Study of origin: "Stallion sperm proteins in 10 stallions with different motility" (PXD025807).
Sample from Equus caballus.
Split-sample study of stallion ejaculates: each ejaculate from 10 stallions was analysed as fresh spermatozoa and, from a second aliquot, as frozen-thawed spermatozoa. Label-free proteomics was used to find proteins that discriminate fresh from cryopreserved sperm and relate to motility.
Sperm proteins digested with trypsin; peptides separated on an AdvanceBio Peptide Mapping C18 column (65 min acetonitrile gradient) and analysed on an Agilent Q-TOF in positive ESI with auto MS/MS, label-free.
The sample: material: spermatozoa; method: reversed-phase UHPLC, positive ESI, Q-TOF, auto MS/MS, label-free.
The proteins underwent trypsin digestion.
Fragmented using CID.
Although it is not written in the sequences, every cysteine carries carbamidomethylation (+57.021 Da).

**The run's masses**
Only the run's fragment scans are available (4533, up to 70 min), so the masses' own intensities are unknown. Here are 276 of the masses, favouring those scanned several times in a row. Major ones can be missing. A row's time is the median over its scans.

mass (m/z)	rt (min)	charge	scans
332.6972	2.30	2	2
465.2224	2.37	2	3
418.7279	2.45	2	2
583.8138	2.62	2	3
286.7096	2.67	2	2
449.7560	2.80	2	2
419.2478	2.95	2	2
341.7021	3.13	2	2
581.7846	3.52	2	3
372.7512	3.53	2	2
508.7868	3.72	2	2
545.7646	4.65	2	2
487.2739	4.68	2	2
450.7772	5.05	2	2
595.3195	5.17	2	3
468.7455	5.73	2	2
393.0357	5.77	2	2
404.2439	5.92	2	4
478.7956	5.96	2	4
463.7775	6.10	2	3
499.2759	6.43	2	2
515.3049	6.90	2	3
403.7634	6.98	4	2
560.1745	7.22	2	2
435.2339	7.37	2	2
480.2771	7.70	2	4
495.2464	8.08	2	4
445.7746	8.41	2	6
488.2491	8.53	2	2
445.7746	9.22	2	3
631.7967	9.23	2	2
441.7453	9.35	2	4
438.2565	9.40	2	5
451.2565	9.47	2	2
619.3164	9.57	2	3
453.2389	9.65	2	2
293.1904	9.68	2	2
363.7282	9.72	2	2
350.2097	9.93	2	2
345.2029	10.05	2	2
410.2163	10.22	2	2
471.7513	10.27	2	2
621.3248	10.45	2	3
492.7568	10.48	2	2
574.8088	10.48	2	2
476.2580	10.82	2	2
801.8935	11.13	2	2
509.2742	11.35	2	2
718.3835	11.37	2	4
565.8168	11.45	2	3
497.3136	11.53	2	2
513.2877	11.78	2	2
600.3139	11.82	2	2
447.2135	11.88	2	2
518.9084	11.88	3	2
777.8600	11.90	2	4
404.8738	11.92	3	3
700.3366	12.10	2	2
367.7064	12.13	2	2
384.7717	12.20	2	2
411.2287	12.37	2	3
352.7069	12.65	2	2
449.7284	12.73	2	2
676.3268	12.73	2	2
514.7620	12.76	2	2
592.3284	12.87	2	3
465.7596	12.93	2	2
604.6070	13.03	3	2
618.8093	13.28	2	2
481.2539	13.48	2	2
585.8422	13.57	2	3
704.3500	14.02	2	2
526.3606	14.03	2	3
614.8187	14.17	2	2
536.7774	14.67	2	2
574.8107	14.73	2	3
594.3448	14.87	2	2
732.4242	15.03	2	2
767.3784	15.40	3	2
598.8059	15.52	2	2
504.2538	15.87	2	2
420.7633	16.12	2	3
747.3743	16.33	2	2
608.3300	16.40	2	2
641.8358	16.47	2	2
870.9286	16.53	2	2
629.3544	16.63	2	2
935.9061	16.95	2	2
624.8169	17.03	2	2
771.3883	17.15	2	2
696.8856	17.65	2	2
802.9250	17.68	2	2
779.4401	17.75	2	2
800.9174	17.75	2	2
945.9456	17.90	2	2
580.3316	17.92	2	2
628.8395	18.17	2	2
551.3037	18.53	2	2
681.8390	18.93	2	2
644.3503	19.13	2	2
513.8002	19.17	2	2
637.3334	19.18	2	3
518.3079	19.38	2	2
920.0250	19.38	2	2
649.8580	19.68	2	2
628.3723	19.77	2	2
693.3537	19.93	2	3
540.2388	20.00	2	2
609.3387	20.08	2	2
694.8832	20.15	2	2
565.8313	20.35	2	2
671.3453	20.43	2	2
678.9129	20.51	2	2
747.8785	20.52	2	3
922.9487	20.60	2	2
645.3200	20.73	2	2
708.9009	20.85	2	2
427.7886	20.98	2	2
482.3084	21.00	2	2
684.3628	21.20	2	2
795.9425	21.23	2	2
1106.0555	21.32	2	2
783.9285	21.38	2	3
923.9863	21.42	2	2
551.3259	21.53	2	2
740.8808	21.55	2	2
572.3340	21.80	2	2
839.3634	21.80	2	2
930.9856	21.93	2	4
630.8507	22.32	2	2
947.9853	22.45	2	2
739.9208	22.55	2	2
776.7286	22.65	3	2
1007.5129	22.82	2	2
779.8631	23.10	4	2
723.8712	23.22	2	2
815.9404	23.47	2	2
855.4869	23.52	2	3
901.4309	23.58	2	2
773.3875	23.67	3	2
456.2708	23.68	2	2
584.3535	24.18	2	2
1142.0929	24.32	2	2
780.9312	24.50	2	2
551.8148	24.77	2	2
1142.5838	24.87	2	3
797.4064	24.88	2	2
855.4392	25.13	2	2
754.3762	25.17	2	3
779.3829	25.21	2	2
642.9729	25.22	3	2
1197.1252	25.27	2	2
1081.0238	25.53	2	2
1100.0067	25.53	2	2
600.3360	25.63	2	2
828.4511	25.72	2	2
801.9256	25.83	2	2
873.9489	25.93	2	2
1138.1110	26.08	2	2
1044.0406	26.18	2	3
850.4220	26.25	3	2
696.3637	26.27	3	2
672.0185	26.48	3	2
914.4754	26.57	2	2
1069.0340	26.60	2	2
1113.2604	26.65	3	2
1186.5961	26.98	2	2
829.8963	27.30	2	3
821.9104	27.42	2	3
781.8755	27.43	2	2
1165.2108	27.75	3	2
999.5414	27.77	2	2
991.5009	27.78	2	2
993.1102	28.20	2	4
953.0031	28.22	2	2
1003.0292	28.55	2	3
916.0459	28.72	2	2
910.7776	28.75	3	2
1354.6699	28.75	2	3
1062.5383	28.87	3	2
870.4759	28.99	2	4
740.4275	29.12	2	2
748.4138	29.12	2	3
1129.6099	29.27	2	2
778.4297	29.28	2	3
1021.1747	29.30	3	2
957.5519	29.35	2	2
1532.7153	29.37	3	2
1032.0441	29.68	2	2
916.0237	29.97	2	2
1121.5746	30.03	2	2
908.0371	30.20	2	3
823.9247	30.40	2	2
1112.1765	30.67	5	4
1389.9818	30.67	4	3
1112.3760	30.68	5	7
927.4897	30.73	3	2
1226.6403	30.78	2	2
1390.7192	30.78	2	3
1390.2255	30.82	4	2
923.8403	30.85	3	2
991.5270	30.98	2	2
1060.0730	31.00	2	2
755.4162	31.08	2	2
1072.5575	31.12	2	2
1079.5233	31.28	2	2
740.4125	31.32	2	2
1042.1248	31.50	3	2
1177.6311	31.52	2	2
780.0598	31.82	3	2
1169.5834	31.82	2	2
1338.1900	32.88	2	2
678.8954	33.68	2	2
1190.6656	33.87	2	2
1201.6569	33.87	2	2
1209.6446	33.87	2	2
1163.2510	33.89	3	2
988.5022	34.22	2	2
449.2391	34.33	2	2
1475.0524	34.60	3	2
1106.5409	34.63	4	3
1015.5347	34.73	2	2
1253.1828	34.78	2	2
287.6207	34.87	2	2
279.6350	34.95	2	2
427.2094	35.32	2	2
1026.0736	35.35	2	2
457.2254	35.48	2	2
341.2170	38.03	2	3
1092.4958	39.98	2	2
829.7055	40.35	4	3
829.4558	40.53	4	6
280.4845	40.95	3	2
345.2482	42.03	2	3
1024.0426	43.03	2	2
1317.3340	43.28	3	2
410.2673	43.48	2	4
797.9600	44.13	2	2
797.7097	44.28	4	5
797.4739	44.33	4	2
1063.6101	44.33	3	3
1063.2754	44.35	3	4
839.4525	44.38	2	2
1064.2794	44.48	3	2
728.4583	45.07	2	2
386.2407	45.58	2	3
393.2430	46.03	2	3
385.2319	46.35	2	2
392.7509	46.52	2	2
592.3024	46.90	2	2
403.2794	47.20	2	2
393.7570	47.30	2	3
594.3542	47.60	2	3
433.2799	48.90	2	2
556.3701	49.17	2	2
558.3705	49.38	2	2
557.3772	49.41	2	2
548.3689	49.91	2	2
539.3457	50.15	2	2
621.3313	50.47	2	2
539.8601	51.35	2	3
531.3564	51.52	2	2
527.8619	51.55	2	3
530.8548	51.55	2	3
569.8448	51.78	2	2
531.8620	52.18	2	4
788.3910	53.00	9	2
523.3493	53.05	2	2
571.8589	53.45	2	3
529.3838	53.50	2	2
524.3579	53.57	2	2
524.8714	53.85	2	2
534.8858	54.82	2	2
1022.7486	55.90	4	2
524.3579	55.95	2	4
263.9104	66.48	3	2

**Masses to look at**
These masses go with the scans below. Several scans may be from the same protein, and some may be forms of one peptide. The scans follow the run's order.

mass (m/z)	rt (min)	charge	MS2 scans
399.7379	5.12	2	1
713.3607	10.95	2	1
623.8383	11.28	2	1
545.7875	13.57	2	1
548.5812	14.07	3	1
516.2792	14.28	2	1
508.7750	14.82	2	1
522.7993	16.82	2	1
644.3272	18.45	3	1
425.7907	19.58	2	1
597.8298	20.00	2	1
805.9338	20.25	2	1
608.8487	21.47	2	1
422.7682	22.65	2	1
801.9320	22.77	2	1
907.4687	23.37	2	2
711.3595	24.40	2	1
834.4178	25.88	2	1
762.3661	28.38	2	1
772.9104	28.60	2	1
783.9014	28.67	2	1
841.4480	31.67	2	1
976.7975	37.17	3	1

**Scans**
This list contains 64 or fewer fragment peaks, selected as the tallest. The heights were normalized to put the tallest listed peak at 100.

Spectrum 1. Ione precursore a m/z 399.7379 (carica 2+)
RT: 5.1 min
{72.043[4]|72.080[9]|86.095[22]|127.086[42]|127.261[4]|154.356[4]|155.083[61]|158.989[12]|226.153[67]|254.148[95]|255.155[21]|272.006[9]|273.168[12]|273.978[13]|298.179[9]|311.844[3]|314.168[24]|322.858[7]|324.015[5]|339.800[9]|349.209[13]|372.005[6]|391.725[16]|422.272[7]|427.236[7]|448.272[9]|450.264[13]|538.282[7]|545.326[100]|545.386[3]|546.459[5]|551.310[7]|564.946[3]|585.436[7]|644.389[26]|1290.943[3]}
Ion assignments: 349.209 = y3 | 448.272 = y4 | 545.326 = y5 | 273.168 = y5++ | 644.389 = y6 | 155.083 = b2 | 254.148 = b3 | 450.264 = b5 | 551.310 = b6 | 127.086 = a2 | 226.153 = a3 | 422.272 = a5 | 72.080 = imm(V)
Possible sequences: {"GPVPVTTK": "probable, 95%"}
Protein: IQ domain-containing protein N (A0A9L0S995)

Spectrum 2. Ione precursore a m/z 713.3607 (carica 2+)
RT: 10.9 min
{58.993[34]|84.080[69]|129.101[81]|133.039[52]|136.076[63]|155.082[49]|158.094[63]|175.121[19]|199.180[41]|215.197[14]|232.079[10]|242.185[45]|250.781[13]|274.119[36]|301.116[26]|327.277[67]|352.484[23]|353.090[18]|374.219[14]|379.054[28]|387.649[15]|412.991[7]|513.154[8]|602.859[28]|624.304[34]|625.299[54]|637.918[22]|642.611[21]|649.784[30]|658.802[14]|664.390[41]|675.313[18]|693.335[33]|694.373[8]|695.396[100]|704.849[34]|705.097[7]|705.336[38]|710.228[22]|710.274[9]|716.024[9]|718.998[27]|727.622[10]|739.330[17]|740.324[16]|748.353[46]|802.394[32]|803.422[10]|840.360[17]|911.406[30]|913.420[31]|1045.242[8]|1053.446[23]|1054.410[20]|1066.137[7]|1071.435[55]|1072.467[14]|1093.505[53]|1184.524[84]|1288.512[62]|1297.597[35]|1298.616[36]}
Ion assignments: 175.121 = y1 | 624.304 = y5 | 739.330 = y6 | 840.360 = y7 | 911.406 = y8 | 1071.435 = y9 | 1184.524 = y10 | 1297.597 = y11 | 242.185 = b2 | 802.394 = b7 | 158.094 = y1-NH3 | 1053.446 = y9-H2O | 1054.410 = y9-NH3 | 327.277 = a3 | 704.849 = p-NH3++ | 84.080 = imm(K-NH3) | 136.076 = imm(Y)
Possible sequences: {"KLICATN[+0.9840]GQTYR": "confident, 98%"}
Protein: Kazal-like domain-containing protein (LOC102149479, A0A9L0S0X5)

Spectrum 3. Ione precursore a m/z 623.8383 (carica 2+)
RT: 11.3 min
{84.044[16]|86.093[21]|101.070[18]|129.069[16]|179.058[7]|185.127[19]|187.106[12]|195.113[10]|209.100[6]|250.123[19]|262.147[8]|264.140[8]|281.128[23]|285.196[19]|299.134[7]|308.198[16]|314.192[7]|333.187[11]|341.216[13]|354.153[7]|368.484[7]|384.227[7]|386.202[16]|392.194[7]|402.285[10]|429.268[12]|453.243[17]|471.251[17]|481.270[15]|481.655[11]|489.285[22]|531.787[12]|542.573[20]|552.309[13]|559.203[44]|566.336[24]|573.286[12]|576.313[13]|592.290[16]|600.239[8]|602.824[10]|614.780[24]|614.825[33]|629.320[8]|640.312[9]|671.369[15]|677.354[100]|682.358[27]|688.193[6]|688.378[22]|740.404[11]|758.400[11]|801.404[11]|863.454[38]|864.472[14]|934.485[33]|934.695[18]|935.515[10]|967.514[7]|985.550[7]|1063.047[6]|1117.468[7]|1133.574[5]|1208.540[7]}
Ion assignments: 262.147 = y2 | 333.187 = y3 | 489.285 = y5 | 576.313 = y6 | 677.354 = y7 | 863.454 = y9 | 934.485 = y10 | 531.787 = y11++ | 1133.574 = y12 | 185.127 = b2 | 384.227 = b4 | 471.251 = b5 | 671.369 = b7 | 758.400 = b8 | 985.550 = b11 | 453.243 = b5-H2O | 552.309 = b6-H2O | 740.404 = b8-H2O | 967.514 = b11-H2O | 285.196 = a3 | 614.825 = p-H2O++ | 187.106 = internal SV | 386.202 = internal QASV | 84.044 = imm(Q-NH3) | 101.070 = imm(Q)
Possible sequences: {"LAQASVTSGVASR": "confident, 99%"}
Protein: IQ domain-containing protein N (A0A9L0S995)

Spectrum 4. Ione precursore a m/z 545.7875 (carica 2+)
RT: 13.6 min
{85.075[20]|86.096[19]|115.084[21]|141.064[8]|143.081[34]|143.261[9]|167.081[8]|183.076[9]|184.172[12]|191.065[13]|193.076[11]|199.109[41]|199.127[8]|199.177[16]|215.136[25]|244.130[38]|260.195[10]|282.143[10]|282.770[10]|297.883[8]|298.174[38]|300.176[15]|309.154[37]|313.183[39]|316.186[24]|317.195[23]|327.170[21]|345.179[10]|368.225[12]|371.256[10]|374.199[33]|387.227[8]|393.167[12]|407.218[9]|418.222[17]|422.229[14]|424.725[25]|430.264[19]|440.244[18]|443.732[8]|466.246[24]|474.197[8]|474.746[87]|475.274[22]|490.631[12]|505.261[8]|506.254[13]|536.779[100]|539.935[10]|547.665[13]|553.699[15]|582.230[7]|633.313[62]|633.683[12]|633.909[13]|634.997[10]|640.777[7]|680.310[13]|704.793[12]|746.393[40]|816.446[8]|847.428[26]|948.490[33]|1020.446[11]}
Ion assignments: 418.222 = y3 | 505.261 = y4 | 633.313 = y5 | 746.393 = y6 | 847.428 = y7 | 948.490 = y8 | 474.746 = y8++ | 143.081 = b2 | 244.130 = b3 | 345.179 = b4 | 327.170 = b4-H2O | 440.244 = b5-H2O | 536.779 = p-H2O++ | 316.186 = internal TTI | 387.227 = internal ATTI | 86.096 = imm(L/I)
Possible sequences: {"AATTIQSGWR": "confident, 99%"}
Protein: IQ domain-containing protein N (A0A9L0S995)

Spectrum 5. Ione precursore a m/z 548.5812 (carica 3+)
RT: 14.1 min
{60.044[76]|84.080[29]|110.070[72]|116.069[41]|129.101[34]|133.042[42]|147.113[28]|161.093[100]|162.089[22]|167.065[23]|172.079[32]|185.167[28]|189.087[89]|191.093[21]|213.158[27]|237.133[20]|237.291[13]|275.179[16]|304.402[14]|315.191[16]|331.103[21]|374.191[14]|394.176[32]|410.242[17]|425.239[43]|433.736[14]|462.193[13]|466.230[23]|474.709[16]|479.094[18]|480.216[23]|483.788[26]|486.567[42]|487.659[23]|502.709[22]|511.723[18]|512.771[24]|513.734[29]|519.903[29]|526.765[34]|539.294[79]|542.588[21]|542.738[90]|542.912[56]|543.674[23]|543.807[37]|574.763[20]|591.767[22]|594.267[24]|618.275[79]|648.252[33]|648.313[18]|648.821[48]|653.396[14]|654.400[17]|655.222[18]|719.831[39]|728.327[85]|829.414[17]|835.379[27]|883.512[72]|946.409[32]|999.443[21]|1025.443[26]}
Ion assignments: 147.113 = y1 | 946.409 = y8 | 591.767 = y10++ | 648.313 = y11++ | 728.327 = y12++ | 189.087 = b2 | 462.193 = b4 | 835.379 = b7 | 618.275 = b11++ | 129.101 = y1-H2O | 331.103 = b3-H2O | 60.044 = a1 | 161.093 = a2 | 542.912 = p-NH3+++ | 374.191 = internal VHH | 84.080 = imm(K-NH3) | 110.070 = imm(H) | 133.042 = imm(C(cam))
Possible sequences: {"STCLVHHVEGDMMK": "confident, 99%"}
Protein: IQ domain-containing protein N (A0A9L0S995)

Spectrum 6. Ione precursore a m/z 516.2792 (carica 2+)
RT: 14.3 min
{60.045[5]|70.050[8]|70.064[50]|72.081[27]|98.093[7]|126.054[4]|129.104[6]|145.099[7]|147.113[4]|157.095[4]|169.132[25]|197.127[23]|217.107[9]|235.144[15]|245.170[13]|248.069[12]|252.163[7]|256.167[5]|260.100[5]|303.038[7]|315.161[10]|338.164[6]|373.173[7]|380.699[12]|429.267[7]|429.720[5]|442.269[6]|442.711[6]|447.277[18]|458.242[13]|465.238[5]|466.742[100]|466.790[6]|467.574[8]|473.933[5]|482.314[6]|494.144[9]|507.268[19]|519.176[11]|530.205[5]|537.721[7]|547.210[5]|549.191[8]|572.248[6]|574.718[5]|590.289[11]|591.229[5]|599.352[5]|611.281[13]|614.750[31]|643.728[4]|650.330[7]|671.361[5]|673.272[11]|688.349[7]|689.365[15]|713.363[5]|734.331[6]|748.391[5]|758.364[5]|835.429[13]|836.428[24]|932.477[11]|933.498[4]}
Ion assignments: 147.113 = y1 | 748.391 = y7 | 835.429 = y8 | 932.477 = y9 | 466.742 = y9++ | 197.127 = b2 | 169.132 = a2 | 256.167 = a3 | 507.268 = p-H2O++ | 315.161 = internal SVQ | 60.045 = imm(S) | 70.064 = imm(P) | 72.081 = imm(V)
Possible sequences: {"VPSVQMGSVK": "probable, 90%"}
Protein: IQ domain-containing protein N (A0A9L0S995)

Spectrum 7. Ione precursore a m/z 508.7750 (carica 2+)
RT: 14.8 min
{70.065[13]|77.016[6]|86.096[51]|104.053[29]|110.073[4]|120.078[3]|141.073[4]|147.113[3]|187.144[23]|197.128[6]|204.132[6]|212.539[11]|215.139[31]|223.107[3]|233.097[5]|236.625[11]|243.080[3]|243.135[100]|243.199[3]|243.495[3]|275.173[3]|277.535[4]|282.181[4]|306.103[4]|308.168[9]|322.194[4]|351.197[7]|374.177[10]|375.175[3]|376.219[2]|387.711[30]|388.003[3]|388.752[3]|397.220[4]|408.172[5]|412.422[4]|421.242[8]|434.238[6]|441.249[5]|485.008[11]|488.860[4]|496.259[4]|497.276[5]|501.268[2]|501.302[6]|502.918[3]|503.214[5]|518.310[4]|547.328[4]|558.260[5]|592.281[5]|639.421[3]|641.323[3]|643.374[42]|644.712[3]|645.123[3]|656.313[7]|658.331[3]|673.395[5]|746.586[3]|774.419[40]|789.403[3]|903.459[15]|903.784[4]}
Ion assignments: 147.113 = y1 | 275.173 = y2 | 376.219 = y3 | 643.374 = y6 | 322.194 = y6++ | 774.419 = y7 | 387.711 = y7++ | 903.459 = y8 | 243.135 = b2 | 374.177 = b3 | 641.323 = b6 | 215.139 = a2 | 197.128 = internal PV | 497.276 = internal PVATQ | 70.065 = imm(P) | 86.096 = imm(L/I) | 104.053 = imm(M)
Possible sequences: {"IEMPVATQK": "probable, 95%"}
Protein: Ropporin-1-like protein (ROPN1L, F6ZXW0)

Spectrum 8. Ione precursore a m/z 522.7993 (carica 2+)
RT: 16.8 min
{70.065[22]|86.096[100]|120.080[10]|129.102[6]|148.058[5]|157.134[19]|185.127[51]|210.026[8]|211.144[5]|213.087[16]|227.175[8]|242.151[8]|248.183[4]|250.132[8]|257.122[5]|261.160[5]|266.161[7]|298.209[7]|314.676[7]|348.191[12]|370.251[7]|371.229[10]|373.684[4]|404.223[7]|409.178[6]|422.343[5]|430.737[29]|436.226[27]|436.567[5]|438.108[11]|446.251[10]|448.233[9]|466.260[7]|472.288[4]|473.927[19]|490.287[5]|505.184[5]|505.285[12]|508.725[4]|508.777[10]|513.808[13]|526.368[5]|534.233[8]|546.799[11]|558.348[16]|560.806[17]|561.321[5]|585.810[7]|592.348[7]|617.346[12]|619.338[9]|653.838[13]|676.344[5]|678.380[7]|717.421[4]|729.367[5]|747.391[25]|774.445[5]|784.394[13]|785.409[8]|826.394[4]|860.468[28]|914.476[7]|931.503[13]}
Ion assignments: 490.287 = y4 | 619.338 = y5 | 747.391 = y6 | 860.468 = y7 | 430.737 = y7++ | 931.503 = y8 | 466.260 = y8++ | 185.127 = b2 | 298.209 = b3 | 785.409 = b7 | 129.102 = y1-H2O | 371.229 = y3-H2O | 729.367 = y6-H2O | 914.476 = y8-NH3 | 157.134 = a2 | 242.151 = internal IQ | 86.096 = imm(L/I)
Possible sequences: {"LAIQETELK": "confident, 99%"}
Protein: Dynein axonemal heavy chain 17 (DNAH17, A0A9L0S2Z6)

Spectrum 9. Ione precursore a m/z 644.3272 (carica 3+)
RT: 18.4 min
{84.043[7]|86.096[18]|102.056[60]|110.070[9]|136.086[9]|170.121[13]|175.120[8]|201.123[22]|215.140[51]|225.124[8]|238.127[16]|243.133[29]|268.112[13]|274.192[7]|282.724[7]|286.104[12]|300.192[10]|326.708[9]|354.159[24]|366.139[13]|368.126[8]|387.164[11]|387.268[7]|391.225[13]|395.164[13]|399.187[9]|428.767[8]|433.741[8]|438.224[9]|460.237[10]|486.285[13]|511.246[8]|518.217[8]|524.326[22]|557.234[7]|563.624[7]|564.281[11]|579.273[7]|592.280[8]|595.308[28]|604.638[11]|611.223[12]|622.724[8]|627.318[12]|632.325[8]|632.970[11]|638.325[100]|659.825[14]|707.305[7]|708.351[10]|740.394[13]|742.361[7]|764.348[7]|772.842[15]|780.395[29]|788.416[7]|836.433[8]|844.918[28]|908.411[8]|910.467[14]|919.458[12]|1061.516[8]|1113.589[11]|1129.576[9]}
Ion assignments: 175.120 = y1 | 274.192 = y2 | 387.268 = y3 | 524.326 = y4 | 391.225 = y6++ | 910.467 = y7 | 595.308 = y10++ | 659.825 = y11++ | 780.395 = y13++ | 844.918 = y14++ | 243.133 = b2 | 742.361 = b6 | 511.246 = b9++ | 772.842 = b13++ | 225.124 = b2-H2O | 764.348 = b13-NH3++ | 102.056 = a1 | 215.140 = a2 | 638.325 = p-H2O+++ | 395.164 = internal EQH | 84.043 = imm(E-H2O) | 86.096 = imm(L/I) | 110.070 = imm(H)
Possible sequences: {"ELEQLEHAAEEQHLVR": "confident, 99%"}
Protein: Fibrous sheath interacting protein 2 (FSIP2, A0A3Q2HE26)

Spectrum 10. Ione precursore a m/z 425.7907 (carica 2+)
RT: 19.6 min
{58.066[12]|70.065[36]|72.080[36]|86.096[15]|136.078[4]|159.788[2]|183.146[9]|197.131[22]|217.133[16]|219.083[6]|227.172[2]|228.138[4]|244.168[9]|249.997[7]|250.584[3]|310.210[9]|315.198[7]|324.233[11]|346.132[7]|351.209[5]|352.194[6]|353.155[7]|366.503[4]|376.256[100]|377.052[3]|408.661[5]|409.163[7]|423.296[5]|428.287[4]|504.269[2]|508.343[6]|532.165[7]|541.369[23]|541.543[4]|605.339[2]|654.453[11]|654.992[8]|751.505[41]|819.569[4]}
Ion assignments: 244.168 = y2 | 315.198 = y3 | 428.287 = y4 | 541.369 = y5 | 654.453 = y6 | 751.505 = y7 | 376.256 = y7++ | 197.131 = b2 | 310.210 = b3 | 423.296 = b4 | 227.172 = internal LI | 70.065 = imm(P) | 72.080 = imm(V) | 86.096 = imm(L/I)
Possible sequences: {"VPLIIAPK": "confident, 99%"}
Protein: Cilia and flagella associated protein 70 (CFAP70, F6S9Q6)

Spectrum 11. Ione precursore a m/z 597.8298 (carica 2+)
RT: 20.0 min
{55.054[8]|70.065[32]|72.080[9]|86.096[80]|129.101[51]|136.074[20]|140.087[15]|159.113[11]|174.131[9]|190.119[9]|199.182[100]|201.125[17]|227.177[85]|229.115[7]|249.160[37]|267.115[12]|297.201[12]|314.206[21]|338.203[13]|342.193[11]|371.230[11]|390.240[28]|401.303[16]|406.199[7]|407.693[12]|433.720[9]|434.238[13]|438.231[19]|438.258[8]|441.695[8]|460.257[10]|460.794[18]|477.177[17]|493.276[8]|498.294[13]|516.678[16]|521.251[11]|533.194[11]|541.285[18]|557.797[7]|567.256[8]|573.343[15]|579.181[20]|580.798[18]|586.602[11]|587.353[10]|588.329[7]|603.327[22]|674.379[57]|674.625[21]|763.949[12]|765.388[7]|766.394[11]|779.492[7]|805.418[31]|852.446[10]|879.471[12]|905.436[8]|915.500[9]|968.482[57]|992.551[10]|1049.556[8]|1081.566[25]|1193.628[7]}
Ion assignments: 587.353 = y5 | 674.379 = y6 | 805.418 = y7 | 968.482 = y8 | 1081.566 = y9 | 541.285 = y9++ | 227.177 = b2 | 390.240 = b3 | 129.101 = y1-H2O | 199.182 = a2 | 72.080 = imm(V) | 86.096 = imm(L/I) | 136.074 = imm(Y)
Possible sequences: {"ILYMSNNLVK": "confident, 99%"}
Protein: Dynein axonemal light chain 1 (DNAL1, F7CCA7)

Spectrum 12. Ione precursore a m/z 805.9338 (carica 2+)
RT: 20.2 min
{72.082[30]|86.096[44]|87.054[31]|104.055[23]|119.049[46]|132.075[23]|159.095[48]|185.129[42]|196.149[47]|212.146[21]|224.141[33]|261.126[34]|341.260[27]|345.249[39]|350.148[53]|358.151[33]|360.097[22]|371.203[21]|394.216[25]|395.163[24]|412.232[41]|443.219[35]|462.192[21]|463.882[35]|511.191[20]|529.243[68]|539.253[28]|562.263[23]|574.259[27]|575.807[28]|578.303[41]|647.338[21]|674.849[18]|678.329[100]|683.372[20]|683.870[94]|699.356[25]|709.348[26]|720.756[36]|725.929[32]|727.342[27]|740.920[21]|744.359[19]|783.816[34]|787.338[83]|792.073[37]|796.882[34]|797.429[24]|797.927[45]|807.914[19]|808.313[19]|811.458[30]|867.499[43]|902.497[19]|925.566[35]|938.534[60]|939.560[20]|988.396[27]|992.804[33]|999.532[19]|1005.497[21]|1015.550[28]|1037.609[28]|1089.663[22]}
Ion assignments: 412.232 = y3 | 867.499 = y8 | 938.534 = y9 | 1037.609 = y10 | 574.259 = b5 | 744.359 = b7 | 394.216 = y3-H2O | 727.342 = b7-NH3 | 797.429 = p-NH3++ | 72.082 = imm(V) | 86.096 = imm(L/I) | 87.054 = imm(N) | 104.055 = imm(M) | 797.927 = p-NH3++ isotope
Possible sequences: {"MSNQLVASALALHQK": "probable, 90%"}
Protein: Dynein axonemal heavy chain 17 (DNAH17, A0A9L0S2Z6)

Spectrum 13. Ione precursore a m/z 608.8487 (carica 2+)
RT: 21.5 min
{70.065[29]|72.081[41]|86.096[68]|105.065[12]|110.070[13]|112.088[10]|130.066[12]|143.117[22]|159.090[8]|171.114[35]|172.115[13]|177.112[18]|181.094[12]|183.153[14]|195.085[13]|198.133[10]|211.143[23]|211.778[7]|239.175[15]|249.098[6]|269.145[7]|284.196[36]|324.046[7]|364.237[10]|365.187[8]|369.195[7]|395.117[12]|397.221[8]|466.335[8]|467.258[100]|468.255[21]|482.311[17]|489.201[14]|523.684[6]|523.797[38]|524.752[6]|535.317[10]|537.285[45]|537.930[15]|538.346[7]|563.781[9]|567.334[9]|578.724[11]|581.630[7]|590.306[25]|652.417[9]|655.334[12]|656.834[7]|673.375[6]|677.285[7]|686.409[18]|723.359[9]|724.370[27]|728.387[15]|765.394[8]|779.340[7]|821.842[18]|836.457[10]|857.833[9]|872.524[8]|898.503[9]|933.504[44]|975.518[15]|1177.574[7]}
Ion assignments: 369.195 = y3 | 537.285 = y5 | 269.145 = y5++ | 723.359 = y6 | 836.457 = y7 | 933.504 = y8 | 467.258 = y8++ | 523.797 = y9++ | 171.114 = b2 | 284.196 = b3 | 143.117 = a2 | 211.143 = internal LP | 397.221 = internal PLW | 70.065 = imm(P) | 72.081 = imm(V) | 86.096 = imm(L/I) | 110.070 = imm(H) | 112.088 = imm(R-NH3) | 159.090 = imm(W)
Possible sequences: {"VALPLWPAHGR": "confident, 99%"}
Protein: Zonadhesin (ZAN, A0A9L0S0J2)

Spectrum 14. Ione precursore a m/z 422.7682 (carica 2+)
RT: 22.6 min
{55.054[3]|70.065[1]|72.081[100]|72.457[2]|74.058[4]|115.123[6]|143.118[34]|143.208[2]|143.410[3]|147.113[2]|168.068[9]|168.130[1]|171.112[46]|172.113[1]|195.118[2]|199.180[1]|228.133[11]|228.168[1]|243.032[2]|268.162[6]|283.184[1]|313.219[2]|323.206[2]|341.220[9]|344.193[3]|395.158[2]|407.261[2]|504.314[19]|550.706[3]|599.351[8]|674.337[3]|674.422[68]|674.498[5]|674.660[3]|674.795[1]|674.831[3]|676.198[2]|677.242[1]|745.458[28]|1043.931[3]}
Ion assignments: 147.113 = y1 | 407.261 = y3 | 504.314 = y4 | 674.422 = y6 | 745.458 = y7 | 171.112 = b2 | 228.133 = b3 | 341.220 = b4 | 323.206 = b4-H2O | 143.118 = a2 | 268.162 = internal GLP | 70.065 = imm(P) | 72.081 = imm(V)
Possible sequences: {"VAGLPLFK": "confident, 98%"}
Protein: Phosphoinositide phospholipase C (PLCZ1, A0A0B4KE72)

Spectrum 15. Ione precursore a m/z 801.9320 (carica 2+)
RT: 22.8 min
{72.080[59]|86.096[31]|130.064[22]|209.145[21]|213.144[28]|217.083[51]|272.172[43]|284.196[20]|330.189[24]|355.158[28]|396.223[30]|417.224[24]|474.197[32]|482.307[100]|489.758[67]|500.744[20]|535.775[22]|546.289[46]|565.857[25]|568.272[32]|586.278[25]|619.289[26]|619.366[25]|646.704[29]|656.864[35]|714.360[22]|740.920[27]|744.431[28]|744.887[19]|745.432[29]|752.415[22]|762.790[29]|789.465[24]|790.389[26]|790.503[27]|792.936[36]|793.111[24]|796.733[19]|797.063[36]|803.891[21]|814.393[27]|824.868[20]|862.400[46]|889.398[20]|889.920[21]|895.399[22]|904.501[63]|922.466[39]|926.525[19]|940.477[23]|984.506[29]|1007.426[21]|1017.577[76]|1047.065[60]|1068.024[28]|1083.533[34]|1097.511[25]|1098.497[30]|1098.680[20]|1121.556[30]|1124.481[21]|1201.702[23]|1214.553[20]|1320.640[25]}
Ion assignments: 272.172 = y2 | 482.307 = y4 | 619.366 = y5 | 789.465 = y7 | 904.501 = y8 | 1017.577 = y9 | 1201.702 = y11 | 744.431 = y14++ | 586.278 = b6 | 814.393 = b8 | 984.506 = b10 | 1121.556 = b11 | 656.864 = y12-NH3++ | 568.272 = b6-H2O | 792.936 = p-H2O++ | 86.096 = imm(L/I)
Possible sequences: {"DSAQALLDGLHPLPR": "confident, 99%"}
Protein: Dynein axonemal heavy chain 17 (DNAH17, A0A9L0S2Z6)

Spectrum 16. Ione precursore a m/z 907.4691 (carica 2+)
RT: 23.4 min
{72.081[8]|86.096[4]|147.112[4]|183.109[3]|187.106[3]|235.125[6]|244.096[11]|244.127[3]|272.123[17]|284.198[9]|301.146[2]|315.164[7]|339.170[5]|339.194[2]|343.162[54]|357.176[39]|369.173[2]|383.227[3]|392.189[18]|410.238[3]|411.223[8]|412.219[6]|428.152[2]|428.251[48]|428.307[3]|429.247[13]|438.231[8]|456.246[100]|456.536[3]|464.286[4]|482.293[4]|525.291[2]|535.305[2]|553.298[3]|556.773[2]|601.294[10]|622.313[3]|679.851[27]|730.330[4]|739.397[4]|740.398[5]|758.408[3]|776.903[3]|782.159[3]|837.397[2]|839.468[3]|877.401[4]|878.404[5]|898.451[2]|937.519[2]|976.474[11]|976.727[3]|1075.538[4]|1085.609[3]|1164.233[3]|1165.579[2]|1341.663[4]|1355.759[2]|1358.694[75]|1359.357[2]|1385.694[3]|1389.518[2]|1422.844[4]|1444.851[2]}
Ion assignments: 147.112 = y1 | 429.247 = y4 | 601.294 = y6 | 730.330 = y7 | 877.401 = y8 | 976.474 = y9 | 1075.538 = y10 | 1358.694 = y13 | 679.851 = y13++ | 272.123 = b3 | 343.162 = b4 | 456.246 = b5 | 553.298 = b6 | 739.397 = b8 | 1385.694 = b14 | 315.164 = y3-NH3 | 412.219 = y4-NH3 | 1341.663 = y13-NH3 | 438.231 = b5-H2O | 622.313 = b7-H2O | 244.127 = a3 | 428.251 = a5 | 187.106 = internal SV | 357.176 = internal GDAI | 383.227 = internal PSVV | 72.081 = imm(V) | 86.096 = imm(L/I)
Possible sequences: {"VGDAIPSVVVFEGDPANK": "confident, 99%"}
Protein: Peroxiredoxin-5 (A0A9L0TGT9)

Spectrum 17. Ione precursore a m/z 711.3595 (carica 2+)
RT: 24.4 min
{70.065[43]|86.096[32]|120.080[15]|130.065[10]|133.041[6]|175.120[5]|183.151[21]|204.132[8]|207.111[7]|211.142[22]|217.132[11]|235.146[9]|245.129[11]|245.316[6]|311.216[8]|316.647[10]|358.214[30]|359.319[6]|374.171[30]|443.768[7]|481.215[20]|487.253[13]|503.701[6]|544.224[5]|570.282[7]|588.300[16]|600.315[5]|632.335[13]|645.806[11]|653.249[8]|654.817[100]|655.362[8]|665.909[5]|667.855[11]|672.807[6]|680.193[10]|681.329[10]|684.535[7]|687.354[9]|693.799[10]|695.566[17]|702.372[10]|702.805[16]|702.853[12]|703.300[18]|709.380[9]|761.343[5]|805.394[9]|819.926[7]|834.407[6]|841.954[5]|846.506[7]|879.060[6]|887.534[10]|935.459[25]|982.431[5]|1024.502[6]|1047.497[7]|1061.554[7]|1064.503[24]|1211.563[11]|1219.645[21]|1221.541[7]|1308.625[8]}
Ion assignments: 175.120 = y1 | 600.315 = y4 | 687.354 = y5 | 834.407 = y6 | 935.459 = y7 | 1064.503 = y8 | 1211.563 = y9 | 1308.625 = y10 | 654.817 = y10++ | 211.142 = b2 | 358.214 = b3 | 487.253 = b4 | 588.300 = b5 | 1047.497 = y8-NH3 | 645.806 = y10-H2O++ | 570.282 = b5-H2O | 183.151 = a2 | 702.853 = p-NH3++ | 217.132 = internal PF-CO | 245.129 = internal PF | 374.171 = internal PFE | 70.065 = imm(P) | 86.096 = imm(L/I) | 120.080 = imm(F)
Possible sequences: {"IPFETFSYVYR": "confident, 99%"}
Protein: Ropporin-1-like protein (ROPN1L, F6ZXW0)

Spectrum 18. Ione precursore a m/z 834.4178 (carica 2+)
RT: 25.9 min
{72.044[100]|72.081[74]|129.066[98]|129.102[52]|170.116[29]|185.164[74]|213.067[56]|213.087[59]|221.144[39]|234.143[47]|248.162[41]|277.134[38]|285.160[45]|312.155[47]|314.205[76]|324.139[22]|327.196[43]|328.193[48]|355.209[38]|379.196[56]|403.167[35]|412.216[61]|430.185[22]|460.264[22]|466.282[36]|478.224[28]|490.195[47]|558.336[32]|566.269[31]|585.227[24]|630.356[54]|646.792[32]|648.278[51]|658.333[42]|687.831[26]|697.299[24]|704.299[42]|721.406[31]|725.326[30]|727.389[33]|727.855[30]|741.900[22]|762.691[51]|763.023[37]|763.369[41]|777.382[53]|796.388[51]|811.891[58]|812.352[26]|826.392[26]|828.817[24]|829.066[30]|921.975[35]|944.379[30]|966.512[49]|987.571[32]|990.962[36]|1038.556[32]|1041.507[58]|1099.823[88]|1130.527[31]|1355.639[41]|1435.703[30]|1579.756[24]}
Ion assignments: 234.143 = y2 | 566.269 = y5 | 697.299 = y6 | 314.205 = b3 | 558.336 = b5 | 721.406 = b6 | 129.102 = y1-H2O | 1435.703 = y12-H2O | 72.081 = imm(V)
Possible sequences: {"TLVMLYHLMMNSSK": "probable, 90%"}
Protein: Zinc finger MYND-type containing 12 (ZMYND12, F7DI98)

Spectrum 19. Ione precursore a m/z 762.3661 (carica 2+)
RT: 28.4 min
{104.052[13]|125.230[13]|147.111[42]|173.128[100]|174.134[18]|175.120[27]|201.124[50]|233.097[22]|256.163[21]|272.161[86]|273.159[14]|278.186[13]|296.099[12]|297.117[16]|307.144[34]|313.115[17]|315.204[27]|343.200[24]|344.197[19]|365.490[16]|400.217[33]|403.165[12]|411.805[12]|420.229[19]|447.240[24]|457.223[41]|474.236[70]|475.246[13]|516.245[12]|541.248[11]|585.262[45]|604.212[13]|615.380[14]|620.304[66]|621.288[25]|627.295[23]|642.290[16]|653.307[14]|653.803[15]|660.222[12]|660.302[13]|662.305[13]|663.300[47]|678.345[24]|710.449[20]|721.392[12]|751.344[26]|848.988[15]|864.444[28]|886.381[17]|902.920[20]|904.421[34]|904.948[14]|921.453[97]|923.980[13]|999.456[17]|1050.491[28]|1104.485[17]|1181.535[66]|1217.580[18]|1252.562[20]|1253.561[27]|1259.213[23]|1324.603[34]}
Ion assignments: 147.111 = y1 | 307.144 = y2 | 420.229 = y3 | 620.304 = y5 | 751.344 = y6 | 864.444 = y7 | 921.453 = y8 | 1050.491 = y9 | 1181.535 = y10 | 1252.562 = y11 | 662.305 = y12++ | 201.124 = b2 | 272.161 = b3 | 343.200 = b4 | 474.236 = b5 | 660.302 = b7 | 904.421 = b9 | 1104.485 = b11 | 1217.580 = b12 | 653.307 = y12-H2O++ | 653.803 = y12-NH3++ | 585.262 = b6-H2O | 642.290 = b7-H2O | 173.128 = a2 | 315.204 = a4 | 256.163 = internal IAA | 403.165 = internal AAME | 104.052 = imm(M) | 1253.561 = y11 isotope
Possible sequences: {"SIAAMEGIMEALCK": "confident, 99%"}
Protein: Dynein axonemal heavy chain 17 (DNAH17, A0A9L0S2Z6)

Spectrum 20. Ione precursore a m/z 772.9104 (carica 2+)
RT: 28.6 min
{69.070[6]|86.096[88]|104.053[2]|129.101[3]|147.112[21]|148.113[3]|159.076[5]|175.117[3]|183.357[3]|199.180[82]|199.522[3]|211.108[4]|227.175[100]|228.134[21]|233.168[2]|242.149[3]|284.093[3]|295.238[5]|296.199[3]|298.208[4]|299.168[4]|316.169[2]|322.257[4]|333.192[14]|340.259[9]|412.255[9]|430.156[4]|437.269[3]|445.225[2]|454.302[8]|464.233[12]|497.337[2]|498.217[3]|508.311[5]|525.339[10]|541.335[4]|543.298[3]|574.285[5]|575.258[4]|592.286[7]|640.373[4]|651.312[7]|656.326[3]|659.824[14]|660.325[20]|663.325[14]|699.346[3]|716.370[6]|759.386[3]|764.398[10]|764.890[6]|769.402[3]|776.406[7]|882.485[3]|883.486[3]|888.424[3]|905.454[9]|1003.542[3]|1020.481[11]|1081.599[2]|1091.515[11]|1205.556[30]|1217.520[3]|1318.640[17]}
Ion assignments: 147.112 = y1 | 333.192 = y2 | 464.233 = y3 | 592.286 = y4 | 663.325 = y5 | 776.406 = y6 | 905.454 = y7 | 1020.481 = y8 | 1091.515 = y9 | 1205.556 = y10 | 1318.640 = y11 | 659.824 = y11++ | 716.370 = y12++ | 227.175 = b2 | 340.259 = b3 | 454.302 = b4 | 525.339 = b5 | 640.373 = b6 | 769.402 = b7 | 882.485 = b8 | 1081.599 = b10 | 129.101 = y1-H2O | 316.169 = y2-NH3 | 575.258 = y4-NH3 | 759.386 = y6-NH3 | 888.424 = y7-NH3 | 651.312 = y11-NH3++ | 437.269 = b4-NH3 | 508.311 = b5-NH3 | 199.180 = a2 | 764.398 = p-NH3++ | 228.134 = internal IN | 299.168 = internal INA | 412.255 = internal IINA | 430.156 = internal NADE | 86.096 = imm(L/I) | 104.053 = imm(M) | 660.325 = y11++ isotope | 883.486 = b8 isotope
Possible sequences: {"LIINADELAQMWK": "confident, 99%"}
Protein: Rhophilin associated tail protein 1 (ROPN1, F6VE27)

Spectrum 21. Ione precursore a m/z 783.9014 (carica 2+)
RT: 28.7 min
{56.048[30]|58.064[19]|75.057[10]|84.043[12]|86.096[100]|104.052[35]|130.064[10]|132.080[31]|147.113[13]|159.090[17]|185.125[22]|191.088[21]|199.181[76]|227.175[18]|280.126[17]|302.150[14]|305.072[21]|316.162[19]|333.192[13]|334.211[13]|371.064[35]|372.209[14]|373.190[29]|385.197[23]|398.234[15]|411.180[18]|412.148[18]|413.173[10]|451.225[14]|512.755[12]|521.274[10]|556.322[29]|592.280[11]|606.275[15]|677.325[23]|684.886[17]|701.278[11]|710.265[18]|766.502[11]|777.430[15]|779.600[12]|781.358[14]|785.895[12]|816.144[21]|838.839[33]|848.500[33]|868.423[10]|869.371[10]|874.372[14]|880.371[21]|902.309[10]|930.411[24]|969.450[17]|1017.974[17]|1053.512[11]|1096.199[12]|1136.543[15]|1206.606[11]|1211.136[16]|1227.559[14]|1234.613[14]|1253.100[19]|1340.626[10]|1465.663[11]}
Ion assignments: 147.113 = y1 | 333.192 = y2 | 1227.559 = y10 | 1340.626 = y11 | 227.175 = b2 | 1234.613 = b11 | 316.162 = y2-NH3 | 199.181 = a2 | 86.096 = imm(L/I) | 104.052 = imm(M) | 159.090 = imm(W)
Possible sequences: {"LIINADELAQMWK with a sodium ion in place of a proton (+21.982 Da) (unlocalised)": "possible, 40%"}
Protein: Rhophilin associated tail protein 1 (ROPN1, F6VE27), if the peptide is right

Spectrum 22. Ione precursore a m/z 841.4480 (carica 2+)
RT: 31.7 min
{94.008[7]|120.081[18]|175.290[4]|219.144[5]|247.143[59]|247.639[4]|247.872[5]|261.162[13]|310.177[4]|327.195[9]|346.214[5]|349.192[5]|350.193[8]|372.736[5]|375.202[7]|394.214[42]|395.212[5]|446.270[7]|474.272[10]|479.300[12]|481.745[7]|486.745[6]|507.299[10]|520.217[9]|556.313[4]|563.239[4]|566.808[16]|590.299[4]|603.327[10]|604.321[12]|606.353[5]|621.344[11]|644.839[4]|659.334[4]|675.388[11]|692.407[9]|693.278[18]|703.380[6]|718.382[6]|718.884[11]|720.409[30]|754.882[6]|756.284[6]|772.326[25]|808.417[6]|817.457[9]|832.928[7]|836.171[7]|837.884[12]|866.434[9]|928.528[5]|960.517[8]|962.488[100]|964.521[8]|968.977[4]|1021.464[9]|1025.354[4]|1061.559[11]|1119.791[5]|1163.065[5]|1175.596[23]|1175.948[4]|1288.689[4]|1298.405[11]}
Ion assignments: 718.382 = y6 | 962.488 = y8 | 481.745 = y8++ | 1061.559 = y9 | 1175.596 = y10 | 1288.689 = y11 | 644.839 = y11++ | 247.143 = b2 | 394.214 = b3 | 507.299 = b4 | 621.344 = b5 | 720.409 = b6 | 817.457 = b7 | 964.521 = b8 | 603.327 = b5-H2O | 604.321 = b5-NH3 | 703.380 = b6-NH3 | 479.300 = a4 | 692.407 = a6 | 832.928 = p-NH3++ | 375.202 = internal FLN | 474.272 = internal FLNV | 659.334 = internal PFDSVL | 120.081 = imm(F)
Possible sequences: {"VFFLNVPFDSVLER": "confident, 99%"}
Protein: Adenylate kinase 8 (AK8, A0A9L0SF14)

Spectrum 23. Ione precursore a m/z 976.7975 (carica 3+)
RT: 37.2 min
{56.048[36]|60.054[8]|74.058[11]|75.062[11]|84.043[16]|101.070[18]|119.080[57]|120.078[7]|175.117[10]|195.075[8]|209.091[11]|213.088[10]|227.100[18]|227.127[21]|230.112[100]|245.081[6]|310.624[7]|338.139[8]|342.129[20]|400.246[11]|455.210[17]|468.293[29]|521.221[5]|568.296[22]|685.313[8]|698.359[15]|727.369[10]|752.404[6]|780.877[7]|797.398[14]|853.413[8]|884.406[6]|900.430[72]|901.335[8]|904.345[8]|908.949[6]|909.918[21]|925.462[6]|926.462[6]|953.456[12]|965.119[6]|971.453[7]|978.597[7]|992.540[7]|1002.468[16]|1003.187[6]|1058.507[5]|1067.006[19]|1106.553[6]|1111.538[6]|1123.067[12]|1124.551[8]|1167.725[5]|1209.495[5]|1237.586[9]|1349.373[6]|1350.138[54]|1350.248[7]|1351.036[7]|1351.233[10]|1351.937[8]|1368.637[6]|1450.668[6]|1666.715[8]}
Ion assignments: 175.117 = y1 | 468.293 = y4 | 780.877 = y14++ | 1002.468 = y18++ | 1350.138 = y24++ | 230.112 = b2 | 797.398 = b7 | 925.462 = b8 | 1111.538 = b9 | 1368.637 = b12 | 900.430 = y17-H2O++ | 213.088 = b2-NH3 | 342.129 = internal PED | 455.210 = internal PEDL | 568.296 = internal PEDLI | 84.043 = imm(E-H2O) | 101.070 = imm(Q) | 120.078 = imm(F) | 926.462 = b8 isotope
Possible sequences: {"TQPEDLIQWAADYFGAMSHGEIPPVR": "probable, 90%"}
Protein: Rhophilin associated tail protein 1 (ROPN1, F6VE27)

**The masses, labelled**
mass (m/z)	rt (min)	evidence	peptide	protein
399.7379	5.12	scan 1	GPVPVTTK	IQ domain-containing protein N (A0A9L0S995)
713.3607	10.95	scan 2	KLICATN[+0.9840]GQTYR	Kazal-like domain-containing protein (A0A9L0S0X5)
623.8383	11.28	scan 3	LAQASVTSGVASR	IQ domain-containing protein N (A0A9L0S995)
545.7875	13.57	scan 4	AATTIQSGWR	IQ domain-containing protein N (A0A9L0S995)
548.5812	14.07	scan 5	STCLVHHVEGDMMK	IQ domain-containing protein N (A0A9L0S995)
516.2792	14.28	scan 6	VPSVQMGSVK	IQ domain-containing protein N (A0A9L0S995)
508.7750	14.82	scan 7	IEMPVATQK	ROPN1L
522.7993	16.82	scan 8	LAIQETELK	DNAH17
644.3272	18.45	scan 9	ELEQLEHAAEEQHLVR	FSIP2
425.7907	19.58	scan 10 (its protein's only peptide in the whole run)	VPLIIAPK	CFAP70 (rests on one peptide)
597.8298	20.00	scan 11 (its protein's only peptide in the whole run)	ILYMSNNLVK	DNAL1 (rests on one peptide)
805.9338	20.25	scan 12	MSNQLVASALALHQK	DNAH17
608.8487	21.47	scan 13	VALPLWPAHGR	ZAN
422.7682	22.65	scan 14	VAGLPLFK	PLCZ1
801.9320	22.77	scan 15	DSAQALLDGLHPLPR	DNAH17
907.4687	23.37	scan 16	VGDAIPSVVVFEGDPANK	Peroxiredoxin-5 (A0A9L0TGT9)
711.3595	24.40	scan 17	IPFETFSYVYR	ROPN1L
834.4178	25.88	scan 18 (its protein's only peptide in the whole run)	TLVMLYHLMMNSSK	ZMYND12 (rests on one peptide)
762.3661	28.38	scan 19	SIAAMEGIMEALCK	DNAH17
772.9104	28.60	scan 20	LIINADELAQMWK	ROPN1
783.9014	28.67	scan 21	LIINADELAQMWK + a sodium ion in place of a proton (+21.982 Da) (site open) (only a guess)	ROPN1, if the peptide is right
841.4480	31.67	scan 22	VFFLNVPFDSVLER	AK8
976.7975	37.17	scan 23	TQPEDLIQWAADYFGAMSHGEIPPVR	ROPN1

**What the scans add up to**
- Scans 1, 3, 4, 5 and 6: 5 peptides of IQ domain-containing protein N (A0A9L0S995). These scans cover residues 247-260, 309-316, 1863-1875, 2919-2928 and 3407-3416 of its 3469 residues.
- Scans 7 and 17: 2 peptides of Ropporin-1-like protein (ROPN1L, F6ZXW0). These scans cover residues 88-96 and 190-200 of its 245 residues.
- Scans 8, 12, 15 and 19: 4 peptides of Dynein axonemal heavy chain 17 (DNAH17, A0A9L0S2Z6). These scans cover residues 211-225, 1236-1249, 2606-2620 and 3048-3056 of its 4475 residues.
- Scans 20 and 23: 2 peptides of Rhophilin associated tail protein 1 (ROPN1, F6VE27). These scans cover residues 28-53 and 83-95 of its 212 residues. Scan 21 may belong here too.